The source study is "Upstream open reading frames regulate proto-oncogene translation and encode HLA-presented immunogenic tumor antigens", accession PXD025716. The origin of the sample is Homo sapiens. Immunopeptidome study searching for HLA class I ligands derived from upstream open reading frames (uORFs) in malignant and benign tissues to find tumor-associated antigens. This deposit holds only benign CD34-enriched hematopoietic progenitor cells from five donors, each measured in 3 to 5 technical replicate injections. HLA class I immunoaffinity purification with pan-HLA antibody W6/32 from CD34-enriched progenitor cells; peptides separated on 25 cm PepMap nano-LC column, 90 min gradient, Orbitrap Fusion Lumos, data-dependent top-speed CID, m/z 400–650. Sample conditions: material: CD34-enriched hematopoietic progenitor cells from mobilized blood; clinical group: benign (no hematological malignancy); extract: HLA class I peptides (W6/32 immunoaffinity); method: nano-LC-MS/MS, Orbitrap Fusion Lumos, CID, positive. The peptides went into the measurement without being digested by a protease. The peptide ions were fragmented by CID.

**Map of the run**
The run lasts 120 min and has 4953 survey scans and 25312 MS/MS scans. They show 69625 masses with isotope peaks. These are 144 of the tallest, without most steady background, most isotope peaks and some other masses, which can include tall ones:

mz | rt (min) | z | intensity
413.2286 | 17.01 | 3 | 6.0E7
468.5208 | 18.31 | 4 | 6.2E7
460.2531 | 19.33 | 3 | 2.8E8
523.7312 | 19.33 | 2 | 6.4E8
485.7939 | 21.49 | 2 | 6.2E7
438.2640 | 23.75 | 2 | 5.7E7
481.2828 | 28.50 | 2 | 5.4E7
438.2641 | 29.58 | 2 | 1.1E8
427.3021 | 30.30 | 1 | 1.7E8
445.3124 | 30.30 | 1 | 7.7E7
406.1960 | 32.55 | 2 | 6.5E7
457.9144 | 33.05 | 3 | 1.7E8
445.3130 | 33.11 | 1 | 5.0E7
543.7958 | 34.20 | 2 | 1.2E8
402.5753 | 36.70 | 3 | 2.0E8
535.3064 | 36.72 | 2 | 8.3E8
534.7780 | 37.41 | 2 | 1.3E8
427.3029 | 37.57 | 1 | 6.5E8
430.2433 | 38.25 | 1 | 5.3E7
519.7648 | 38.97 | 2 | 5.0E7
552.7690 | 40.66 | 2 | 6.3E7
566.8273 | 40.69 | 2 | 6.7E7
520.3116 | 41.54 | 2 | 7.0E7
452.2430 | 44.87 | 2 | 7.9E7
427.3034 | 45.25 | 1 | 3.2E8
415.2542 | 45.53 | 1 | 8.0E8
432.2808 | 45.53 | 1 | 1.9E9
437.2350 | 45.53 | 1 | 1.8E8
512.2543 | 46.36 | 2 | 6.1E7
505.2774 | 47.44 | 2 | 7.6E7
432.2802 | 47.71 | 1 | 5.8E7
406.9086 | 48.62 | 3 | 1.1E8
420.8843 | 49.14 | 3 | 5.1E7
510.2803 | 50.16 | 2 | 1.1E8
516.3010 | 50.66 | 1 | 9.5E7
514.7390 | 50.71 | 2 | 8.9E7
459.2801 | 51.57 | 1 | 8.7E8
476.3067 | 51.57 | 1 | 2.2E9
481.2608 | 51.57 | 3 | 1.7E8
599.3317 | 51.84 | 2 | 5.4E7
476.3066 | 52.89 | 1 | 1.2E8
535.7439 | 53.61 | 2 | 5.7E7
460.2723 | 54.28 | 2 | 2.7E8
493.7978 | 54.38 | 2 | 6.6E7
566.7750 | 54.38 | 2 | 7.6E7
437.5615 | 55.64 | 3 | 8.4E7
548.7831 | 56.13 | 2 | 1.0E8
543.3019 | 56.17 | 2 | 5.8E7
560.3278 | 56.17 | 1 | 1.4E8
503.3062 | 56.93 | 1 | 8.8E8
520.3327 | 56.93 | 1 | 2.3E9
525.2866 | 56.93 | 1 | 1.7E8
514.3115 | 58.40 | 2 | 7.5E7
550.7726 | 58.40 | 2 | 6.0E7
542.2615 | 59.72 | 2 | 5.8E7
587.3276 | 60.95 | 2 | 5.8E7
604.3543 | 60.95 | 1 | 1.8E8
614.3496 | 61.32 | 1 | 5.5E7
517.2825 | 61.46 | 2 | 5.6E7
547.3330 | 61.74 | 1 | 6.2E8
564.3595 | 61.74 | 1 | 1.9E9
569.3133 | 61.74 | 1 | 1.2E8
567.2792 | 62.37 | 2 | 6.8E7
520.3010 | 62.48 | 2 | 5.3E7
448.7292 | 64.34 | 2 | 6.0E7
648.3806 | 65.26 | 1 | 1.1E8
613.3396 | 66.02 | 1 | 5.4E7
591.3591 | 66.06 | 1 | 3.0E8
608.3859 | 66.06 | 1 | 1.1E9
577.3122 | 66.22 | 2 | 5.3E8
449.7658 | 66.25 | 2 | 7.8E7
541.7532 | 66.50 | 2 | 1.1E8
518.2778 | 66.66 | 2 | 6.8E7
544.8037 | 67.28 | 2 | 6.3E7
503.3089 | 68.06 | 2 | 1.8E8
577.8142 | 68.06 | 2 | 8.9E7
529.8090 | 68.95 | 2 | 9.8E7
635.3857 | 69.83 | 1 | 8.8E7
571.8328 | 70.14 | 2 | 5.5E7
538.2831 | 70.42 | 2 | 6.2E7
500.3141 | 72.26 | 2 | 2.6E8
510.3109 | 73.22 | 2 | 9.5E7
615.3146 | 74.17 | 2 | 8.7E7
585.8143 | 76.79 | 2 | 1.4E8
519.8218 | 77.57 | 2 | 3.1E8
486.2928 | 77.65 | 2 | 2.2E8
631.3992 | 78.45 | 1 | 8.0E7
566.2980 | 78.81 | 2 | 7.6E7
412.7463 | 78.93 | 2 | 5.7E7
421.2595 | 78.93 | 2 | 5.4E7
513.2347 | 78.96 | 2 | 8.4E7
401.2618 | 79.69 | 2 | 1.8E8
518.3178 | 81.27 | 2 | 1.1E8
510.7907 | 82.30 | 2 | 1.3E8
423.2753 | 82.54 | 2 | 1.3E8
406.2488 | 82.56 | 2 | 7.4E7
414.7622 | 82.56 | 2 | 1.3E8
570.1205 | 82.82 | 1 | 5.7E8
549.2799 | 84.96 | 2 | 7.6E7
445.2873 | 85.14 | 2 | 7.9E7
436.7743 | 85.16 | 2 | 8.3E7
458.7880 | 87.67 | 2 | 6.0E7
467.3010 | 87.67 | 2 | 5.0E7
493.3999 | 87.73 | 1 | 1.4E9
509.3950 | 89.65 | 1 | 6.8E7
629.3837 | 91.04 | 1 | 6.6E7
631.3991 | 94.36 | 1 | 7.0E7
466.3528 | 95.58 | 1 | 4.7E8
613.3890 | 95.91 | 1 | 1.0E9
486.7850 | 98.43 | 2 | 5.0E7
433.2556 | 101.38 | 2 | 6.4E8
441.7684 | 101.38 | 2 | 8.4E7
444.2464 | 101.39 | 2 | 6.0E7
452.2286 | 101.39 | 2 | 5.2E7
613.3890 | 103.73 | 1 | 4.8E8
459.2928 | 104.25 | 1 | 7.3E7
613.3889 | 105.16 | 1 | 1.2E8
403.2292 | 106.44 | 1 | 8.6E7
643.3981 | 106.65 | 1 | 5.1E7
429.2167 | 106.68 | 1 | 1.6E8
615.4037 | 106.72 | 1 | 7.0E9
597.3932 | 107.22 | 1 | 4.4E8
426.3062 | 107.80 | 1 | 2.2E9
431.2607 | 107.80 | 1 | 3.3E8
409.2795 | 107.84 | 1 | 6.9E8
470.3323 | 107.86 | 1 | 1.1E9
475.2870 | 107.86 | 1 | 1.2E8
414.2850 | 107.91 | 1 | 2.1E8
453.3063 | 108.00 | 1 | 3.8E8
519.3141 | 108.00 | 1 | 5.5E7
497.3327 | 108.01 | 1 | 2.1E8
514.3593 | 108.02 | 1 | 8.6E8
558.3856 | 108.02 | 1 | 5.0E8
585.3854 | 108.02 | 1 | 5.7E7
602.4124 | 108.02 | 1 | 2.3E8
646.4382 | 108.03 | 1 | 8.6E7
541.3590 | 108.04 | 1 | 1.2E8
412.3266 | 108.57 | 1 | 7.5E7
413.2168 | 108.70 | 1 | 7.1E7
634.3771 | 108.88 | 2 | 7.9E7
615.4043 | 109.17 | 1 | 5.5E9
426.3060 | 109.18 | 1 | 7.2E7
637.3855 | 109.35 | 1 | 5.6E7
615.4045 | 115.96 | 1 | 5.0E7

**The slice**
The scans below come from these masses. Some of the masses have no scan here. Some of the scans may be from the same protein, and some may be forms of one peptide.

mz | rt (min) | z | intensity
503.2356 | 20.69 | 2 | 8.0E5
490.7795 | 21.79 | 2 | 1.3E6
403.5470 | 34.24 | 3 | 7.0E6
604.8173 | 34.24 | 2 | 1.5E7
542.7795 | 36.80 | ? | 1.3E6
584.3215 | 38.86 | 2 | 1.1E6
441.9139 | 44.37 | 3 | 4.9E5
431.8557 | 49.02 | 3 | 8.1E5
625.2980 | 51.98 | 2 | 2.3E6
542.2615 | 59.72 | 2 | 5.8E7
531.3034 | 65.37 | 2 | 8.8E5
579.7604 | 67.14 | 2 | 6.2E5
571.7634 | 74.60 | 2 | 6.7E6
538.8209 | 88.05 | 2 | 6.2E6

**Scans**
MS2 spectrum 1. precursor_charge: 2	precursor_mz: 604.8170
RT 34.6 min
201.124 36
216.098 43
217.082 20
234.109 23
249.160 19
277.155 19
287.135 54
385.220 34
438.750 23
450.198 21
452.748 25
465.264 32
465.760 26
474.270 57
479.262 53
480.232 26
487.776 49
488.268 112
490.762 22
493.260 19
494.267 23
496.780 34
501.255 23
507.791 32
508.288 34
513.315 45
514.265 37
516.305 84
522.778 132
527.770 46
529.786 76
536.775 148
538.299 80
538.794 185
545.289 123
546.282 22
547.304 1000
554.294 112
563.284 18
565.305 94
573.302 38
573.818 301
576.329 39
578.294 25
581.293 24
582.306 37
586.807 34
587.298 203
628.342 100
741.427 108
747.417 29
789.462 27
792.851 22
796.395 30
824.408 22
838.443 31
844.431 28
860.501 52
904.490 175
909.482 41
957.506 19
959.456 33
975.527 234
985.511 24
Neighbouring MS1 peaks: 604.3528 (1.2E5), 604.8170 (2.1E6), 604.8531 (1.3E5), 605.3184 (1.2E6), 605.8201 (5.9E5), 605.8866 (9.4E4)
Assignment: DIRKDLYANT 99%
From: Actin, cytoplasmic 1 (ACTB, P60709) (or a close relative)
Explained peaks: 201.124 = a2 | 216.098 = y2-18 | 217.082 = y2-17 | 234.109 = y2 | 249.160 = int LY-28 | 277.155 = int LY | 287.135 = y3-18 | 385.220 = b3 | 450.198 = y4-18 | 452.748 = b7^2 | 479.262 = b8-18^2 | 488.268 = b8^2 | 490.762 = y8^2 | 513.315 = b4 | 536.775 = b9-17^2 | 538.299 = y9-18^2 | 538.794 = y9-17^2 | 545.289 = b9^2 | 547.304 = y9^2 | 563.284 = y5-18 | 581.293 = y5 | 628.342 = b5 | 741.427 = b6 | 904.490 = b7 | 975.527 = b8

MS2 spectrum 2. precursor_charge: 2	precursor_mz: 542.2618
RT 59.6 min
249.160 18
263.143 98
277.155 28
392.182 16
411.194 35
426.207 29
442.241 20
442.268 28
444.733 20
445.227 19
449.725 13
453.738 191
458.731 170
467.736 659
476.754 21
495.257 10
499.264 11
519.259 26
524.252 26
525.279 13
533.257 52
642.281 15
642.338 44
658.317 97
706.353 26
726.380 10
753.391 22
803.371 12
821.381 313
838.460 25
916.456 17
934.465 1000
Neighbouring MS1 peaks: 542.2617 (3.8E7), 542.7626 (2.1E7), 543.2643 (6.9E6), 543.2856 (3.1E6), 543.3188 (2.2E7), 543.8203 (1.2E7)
Assignment: GRDLTDYLM 99%
From: Actin, cytoplasmic 1 (ACTB, P60709) (or a close relative)
Explained peaks: 249.160 = int YL-28 | 263.143 = y2 | 277.155 = int YL | 392.182 = int DYL | 411.194 = b7^2 | 426.207 = y3 | 442.241 = b4 | 458.731 = b8-18^2 | 467.736 = b8^2 | 525.279 = b5-18 | 533.257 = p-18^2 | 642.281 = y5 | 658.317 = b6 | 803.371 = b7-18 | 821.381 = b7 | 916.456 = b8-18 | 934.465 = b8

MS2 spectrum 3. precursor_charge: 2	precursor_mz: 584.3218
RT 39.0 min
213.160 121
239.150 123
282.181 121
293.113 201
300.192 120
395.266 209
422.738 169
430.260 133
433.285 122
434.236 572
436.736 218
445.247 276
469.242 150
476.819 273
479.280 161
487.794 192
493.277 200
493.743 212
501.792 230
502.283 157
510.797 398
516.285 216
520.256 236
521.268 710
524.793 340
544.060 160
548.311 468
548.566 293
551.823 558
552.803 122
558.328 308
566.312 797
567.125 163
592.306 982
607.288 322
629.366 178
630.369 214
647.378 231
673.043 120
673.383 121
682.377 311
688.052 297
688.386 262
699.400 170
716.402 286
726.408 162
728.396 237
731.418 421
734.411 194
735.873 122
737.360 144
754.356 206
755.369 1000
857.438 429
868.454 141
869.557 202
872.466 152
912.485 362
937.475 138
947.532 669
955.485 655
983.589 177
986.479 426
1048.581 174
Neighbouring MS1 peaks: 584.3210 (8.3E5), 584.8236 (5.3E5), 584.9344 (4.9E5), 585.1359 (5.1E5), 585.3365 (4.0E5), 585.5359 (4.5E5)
Assignment: VLSLYASGRTT 99%
From: Actin, cytoplasmic 1 (ACTB, P60709) (or a close relative)
Explained peaks: 213.160 = b2 | 282.181 = b3-18 | 300.192 = b3 | 395.266 = b4-18 | 434.236 = y4 | 469.242 = y9-18^2 | 516.285 = b10-17^2 | 521.268 = y5 | 524.793 = b10^2 | 558.328 = b5-18 | 592.306 = y6 | 629.366 = b6-18 | 647.378 = b6 | 716.402 = b7-18 | 734.411 = b7 | 737.360 = y7-18 | 755.369 = y7 | 868.454 = y8 | 937.475 = y9-18 | 947.532 = b9 | 955.485 = y9 | 1048.581 = b10

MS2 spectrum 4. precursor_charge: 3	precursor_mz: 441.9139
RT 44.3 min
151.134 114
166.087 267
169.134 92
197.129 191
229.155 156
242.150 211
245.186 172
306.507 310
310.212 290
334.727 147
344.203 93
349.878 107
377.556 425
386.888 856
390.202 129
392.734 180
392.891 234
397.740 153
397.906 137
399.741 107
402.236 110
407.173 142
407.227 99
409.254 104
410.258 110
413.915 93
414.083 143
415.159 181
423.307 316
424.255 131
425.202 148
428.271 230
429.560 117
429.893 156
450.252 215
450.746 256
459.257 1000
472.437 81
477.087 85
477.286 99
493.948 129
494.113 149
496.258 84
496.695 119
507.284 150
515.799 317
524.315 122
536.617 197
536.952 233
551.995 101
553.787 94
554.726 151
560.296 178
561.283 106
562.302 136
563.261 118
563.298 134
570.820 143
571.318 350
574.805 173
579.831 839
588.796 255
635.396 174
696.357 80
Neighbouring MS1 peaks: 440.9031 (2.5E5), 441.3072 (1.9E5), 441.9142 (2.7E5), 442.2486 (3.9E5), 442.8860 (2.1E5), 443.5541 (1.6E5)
Assignment: RRSRVFDLQF 90%
From: Condensin complex subunit 2 (NCAPH, Q15003)
Explained peaks: 166.087 = y1 | 390.202 = y3-17 | 407.227 = y3 | 450.252 = b7-18^2 | 450.746 = b7-17^2 | 459.257 = b7^2 | 507.284 = b8-17^2 | 515.799 = b8^2 | 570.820 = b9-18^2 | 571.318 = b9-17^2 | 579.831 = b9^2

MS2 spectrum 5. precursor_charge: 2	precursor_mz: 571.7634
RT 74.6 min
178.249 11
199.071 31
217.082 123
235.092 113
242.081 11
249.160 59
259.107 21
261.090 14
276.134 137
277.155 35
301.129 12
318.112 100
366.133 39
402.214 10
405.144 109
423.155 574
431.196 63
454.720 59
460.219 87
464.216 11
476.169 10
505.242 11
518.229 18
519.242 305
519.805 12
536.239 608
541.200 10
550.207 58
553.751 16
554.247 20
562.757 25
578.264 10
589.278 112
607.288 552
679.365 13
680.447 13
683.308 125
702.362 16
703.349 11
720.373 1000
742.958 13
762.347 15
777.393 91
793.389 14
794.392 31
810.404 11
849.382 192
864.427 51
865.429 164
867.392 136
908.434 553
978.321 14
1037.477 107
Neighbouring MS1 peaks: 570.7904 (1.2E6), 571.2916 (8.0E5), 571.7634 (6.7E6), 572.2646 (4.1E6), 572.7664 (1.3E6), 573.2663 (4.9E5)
Assignment: FQPSFLGMES 50%; or FQPSFIGMES 50%
From: Actin, cytoplasmic 1 (ACTB, P60709) (or a close relative)
Explained peaks for the first candidate: 217.082 = y2-18 | 235.092 = y2 | 259.107 = b2-17 | 261.090 = int ME | 276.134 = b2 | 318.112 = int GME | 366.133 = y3 | 405.144 = y4-18 | 423.155 = y4 | 431.196 = int LGME | 460.219 = b4 | 518.229 = y5-18 | 536.239 = y5 | 562.757 = p-18^2 | 589.278 = b5-18 | 607.288 = b5 | 683.308 = y6 | 702.362 = b6-18 | 703.349 = b6-17 | 720.373 = b6 | 777.393 = b7 | 849.382 = y8-18 | 867.392 = y8 | 908.434 = b8 | 1037.477 = b9

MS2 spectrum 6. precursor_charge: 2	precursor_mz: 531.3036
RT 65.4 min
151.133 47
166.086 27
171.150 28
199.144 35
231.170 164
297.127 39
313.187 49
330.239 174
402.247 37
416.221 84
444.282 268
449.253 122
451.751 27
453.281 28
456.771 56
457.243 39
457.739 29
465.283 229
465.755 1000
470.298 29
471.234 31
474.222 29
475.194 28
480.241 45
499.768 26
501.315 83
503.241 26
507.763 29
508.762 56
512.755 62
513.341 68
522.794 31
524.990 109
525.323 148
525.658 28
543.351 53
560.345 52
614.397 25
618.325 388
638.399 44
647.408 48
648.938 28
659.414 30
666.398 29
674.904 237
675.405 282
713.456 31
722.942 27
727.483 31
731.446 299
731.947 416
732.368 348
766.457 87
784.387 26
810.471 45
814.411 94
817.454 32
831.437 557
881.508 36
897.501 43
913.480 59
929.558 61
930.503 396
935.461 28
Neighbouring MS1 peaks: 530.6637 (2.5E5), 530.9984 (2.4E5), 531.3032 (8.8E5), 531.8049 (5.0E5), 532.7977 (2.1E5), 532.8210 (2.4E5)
Assignment: IYNQVNVVL 99%
From: CYFIP-related Rac1 interactor B (CYRIB, Q9NUQ9)
Explained peaks: 231.170 = y2 | 313.187 = int VNV | 330.239 = y3 | 444.282 = y4 | 522.794 = p-17^2 | 543.351 = y5 | 618.325 = b5 | 732.368 = b6 | 814.411 = b7-17 | 831.437 = b7 | 913.480 = b8-17 | 930.503 = b8

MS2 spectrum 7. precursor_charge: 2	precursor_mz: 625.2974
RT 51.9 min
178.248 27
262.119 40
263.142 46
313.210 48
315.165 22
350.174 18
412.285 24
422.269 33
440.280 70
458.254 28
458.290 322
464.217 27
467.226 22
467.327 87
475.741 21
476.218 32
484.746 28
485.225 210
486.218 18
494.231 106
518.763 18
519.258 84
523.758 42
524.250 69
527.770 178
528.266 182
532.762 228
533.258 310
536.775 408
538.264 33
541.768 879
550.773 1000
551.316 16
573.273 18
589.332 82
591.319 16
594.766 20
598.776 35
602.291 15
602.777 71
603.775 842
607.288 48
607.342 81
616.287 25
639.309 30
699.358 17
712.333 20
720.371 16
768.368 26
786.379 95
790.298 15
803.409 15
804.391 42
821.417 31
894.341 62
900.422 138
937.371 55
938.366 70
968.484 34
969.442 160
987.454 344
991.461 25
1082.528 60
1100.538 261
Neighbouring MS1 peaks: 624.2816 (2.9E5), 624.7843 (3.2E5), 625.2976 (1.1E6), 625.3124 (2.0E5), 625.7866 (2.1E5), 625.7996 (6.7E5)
Assignment: GIHETTFNSIM 99%
From: Actin, cytoplasmic 1 (ACTB, P60709) (or a close relative)
Explained peaks: 262.119 = int FN | 263.142 = y2 | 315.165 = int NSI | 350.174 = y3 | 464.217 = y4 | 485.225 = b9-18^2 | 494.231 = b9^2 | 538.264 = b5 | 541.768 = b10-18^2 | 550.773 = b10^2 | 616.287 = p-18^2 | 639.309 = b6 | 712.333 = y6 | 768.368 = b7-18 | 786.379 = b7 | 900.422 = b8 | 969.442 = b9-18 | 987.454 = b9 | 1082.528 = b10-18 | 1100.538 = b10

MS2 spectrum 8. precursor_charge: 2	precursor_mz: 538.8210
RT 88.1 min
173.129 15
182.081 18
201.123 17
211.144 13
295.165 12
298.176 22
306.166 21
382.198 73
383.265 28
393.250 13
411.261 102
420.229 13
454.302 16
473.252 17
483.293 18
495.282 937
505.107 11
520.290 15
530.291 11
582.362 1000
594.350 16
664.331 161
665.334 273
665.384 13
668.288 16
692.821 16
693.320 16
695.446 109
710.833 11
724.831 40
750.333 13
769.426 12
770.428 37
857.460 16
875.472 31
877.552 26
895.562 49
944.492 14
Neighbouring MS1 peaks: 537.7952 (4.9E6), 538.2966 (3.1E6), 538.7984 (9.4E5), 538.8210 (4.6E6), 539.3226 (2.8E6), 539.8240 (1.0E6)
Assignment: VAIQAVLSLY 99%
From: Actin, cytoplasmic 1 (ACTB, P60709) (or a close relative)
Explained peaks: 182.081 = y1 | 295.165 = y2 | 382.198 = y3 | 483.293 = b5 | 495.282 = y4 | 582.362 = b6 | 594.350 = y5 | 665.384 = y6 | 695.446 = b7 | 877.552 = b9-18 | 895.562 = b9
Likely co-fragmented peptide: SLPLPNFSSL, charge 2, m/z 537.79; its peaks: 201.123 = b2 | 298.176 = b3 | 306.166 = y3 | 411.261 = b4 | 664.331 = y6 | 769.426 = b7

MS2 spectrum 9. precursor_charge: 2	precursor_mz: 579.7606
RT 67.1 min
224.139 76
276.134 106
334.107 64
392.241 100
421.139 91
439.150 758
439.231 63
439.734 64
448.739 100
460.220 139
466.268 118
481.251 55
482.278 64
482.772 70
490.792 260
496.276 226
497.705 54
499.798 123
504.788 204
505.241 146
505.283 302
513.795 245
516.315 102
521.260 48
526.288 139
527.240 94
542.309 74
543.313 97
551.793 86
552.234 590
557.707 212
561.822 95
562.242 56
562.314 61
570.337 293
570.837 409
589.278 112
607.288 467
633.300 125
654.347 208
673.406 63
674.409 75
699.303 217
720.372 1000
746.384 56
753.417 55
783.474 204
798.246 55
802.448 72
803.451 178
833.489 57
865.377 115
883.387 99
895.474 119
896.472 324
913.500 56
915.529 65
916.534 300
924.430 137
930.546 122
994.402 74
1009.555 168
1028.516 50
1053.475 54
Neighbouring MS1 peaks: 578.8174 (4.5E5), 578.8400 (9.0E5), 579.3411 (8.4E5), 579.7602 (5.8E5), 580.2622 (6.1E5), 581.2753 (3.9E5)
Assignment: FQPSFLGM[+15.9949]ES 50%; or FQPSFIGM[+15.9949]ES 50%
From: Actin, cytoplasmic 1 (ACTB, P60709) (or a close relative)
Explained peaks for the first candidate: 276.134 = b2 | 334.107 = int GM[+15.9949]E | 421.139 = y4-18 | 439.150 = y4 | 460.220 = b4 | 552.234 = y5 | 589.278 = b5-18 | 607.288 = b5 | 699.303 = y6 | 720.372 = b6 | 865.377 = y8-18 | 883.387 = y8 | 924.430 = b8 | 1053.475 = b9

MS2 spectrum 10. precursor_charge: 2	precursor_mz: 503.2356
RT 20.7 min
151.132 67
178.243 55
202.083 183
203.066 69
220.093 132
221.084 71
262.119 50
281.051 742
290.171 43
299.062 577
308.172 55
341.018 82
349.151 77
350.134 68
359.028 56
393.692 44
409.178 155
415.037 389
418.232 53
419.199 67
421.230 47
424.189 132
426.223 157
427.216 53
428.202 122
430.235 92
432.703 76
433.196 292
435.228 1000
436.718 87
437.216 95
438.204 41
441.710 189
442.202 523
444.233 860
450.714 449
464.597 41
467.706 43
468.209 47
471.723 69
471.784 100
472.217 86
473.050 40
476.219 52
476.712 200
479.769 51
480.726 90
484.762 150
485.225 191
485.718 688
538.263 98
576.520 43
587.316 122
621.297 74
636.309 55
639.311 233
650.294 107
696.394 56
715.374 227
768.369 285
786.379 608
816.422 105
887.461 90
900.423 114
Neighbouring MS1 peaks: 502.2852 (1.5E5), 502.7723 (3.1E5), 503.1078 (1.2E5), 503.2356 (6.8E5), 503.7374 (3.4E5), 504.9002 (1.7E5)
Relative to scan 7, this peptide measures about 244.12 Da lighter. Recurring here: that scan's b5, b6, b7 and b8. Shifted by that mass: scan 7's y4 to 220.093 (y2 here), y6 to 468.209 (y4 here).
Assignment: GIHETTFNS 99%
From: Actin, cytoplasmic 1 (ACTB, P60709) (or a close relative)
Explained peaks: 202.083 = y2-18 | 203.066 = y2-17 | 220.093 = y2 | 308.172 = b3 | 349.151 = y3-18 | 350.134 = y3-17 | 393.692 = b7^2 | 409.178 = y7-18^2 | 437.216 = b4 | 441.710 = b8-18^2 | 442.202 = b8-17^2 | 450.714 = b8^2 | 468.209 = y4 | 538.263 = b5 | 621.297 = b6-18 | 639.311 = b6 | 768.369 = b7-18 | 786.379 = b7 | 900.423 = b8

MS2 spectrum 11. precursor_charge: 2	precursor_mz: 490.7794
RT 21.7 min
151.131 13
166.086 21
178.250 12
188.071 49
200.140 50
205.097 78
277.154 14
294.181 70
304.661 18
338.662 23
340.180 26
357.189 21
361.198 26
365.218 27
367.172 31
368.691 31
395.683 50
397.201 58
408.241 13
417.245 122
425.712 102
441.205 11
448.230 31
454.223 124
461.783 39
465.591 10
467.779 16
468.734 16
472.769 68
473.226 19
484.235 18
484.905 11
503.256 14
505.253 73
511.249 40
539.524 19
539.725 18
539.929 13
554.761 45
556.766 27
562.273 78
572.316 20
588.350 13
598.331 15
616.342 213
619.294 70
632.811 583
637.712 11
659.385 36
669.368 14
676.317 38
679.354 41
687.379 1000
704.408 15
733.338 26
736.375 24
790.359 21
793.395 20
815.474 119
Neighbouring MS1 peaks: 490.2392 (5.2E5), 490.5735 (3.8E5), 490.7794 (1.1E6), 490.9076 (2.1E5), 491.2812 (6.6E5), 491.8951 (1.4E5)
Assignment: SRASTLAKF 99%
From: 3-hydroxy-3-methylglutaryl-coenzyme A reductase (HMGCR, P04035)
Explained peaks: 166.086 = y1 | 277.154 = y2-17 | 294.181 = y2 | 365.218 = y3 | 408.241 = b8^2 | 503.256 = b5 | 588.350 = a6 | 598.331 = b6-18 | 616.342 = b6 | 659.385 = a7 | 669.368 = b7-18 | 687.379 = b7 | 815.474 = b8

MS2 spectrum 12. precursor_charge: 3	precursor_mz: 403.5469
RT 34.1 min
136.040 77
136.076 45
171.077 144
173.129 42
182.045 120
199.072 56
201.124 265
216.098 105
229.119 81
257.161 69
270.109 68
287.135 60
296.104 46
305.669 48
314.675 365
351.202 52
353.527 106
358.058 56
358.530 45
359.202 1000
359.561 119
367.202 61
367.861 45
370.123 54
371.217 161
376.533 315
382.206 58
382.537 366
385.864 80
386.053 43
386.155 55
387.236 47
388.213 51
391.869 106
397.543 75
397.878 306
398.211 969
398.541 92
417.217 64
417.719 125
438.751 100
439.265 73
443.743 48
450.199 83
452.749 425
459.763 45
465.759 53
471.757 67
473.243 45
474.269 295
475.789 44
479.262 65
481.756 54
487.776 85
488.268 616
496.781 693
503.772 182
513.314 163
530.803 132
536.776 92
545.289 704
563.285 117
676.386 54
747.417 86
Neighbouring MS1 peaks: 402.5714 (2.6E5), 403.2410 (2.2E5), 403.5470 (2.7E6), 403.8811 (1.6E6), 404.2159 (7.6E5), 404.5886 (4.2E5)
The same neutral mass as scan 1, at another charge and at about the same time. Recurring here: that scan's b4, b7^2, b8^2 and b9^2.
Assignment: DIRKDLYANT 99%
From: Actin, cytoplasmic 1 (ACTB, P60709) (or a close relative)
Explained peaks: 136.076 = Imm-Y | 201.124 = a2 | 216.098 = y2-18 | 229.119 = b2 | 257.161 = b4^2 | 287.135 = y3-18 | 305.669 = b5-18^2 | 314.675 = b5^2 | 371.217 = b6^2 | 397.543 = p-18^3 | 443.743 = b7-18^2 | 450.199 = y4-18 | 452.749 = b7^2 | 479.262 = b8-18^2 | 481.756 = y8-18^2 | 488.268 = b8^2 | 513.314 = b4 | 536.776 = b9-17^2 | 545.289 = b9^2 | 563.285 = y5-18

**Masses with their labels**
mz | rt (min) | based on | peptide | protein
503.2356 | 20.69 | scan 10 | GIHETTFNS | ACTB (or a close relative)
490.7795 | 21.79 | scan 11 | SRASTLAKF | HMGCR
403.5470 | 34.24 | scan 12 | DIRKDLYANT | ACTB (or a close relative)
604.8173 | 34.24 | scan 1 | DIRKDLYANT | ACTB (or a close relative)
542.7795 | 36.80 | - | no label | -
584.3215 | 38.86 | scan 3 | VLSLYASGRTT | ACTB (or a close relative)
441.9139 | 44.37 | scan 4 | RRSRVFDLQF | NCAPH
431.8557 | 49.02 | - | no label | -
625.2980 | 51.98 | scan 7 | GIHETTFNSIM | ACTB (or a close relative)
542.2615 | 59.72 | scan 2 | GRDLTDYLM | ACTB (or a close relative)
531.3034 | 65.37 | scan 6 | IYNQVNVVL | CYRIB
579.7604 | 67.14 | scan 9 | FQPSFLGM[+15.9949]ES (I or L uncertain) | ACTB (or a close relative)
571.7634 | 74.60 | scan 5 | FQPSFLGMES (I or L uncertain) | ACTB (or a close relative)
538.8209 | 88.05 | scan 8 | VAIQAVLSLY | ACTB (or a close relative)

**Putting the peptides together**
- Scans 1, 2, 3, 5, 7, 8, 9, 10 and 12: 7 peptides of Actin, cytoplasmic 1 (ACTB, P60709). These scans cover residues 134-149, 182-190, 262-271, 273-283 and 288-297 of its 375 residues. Each could also come from a close relative.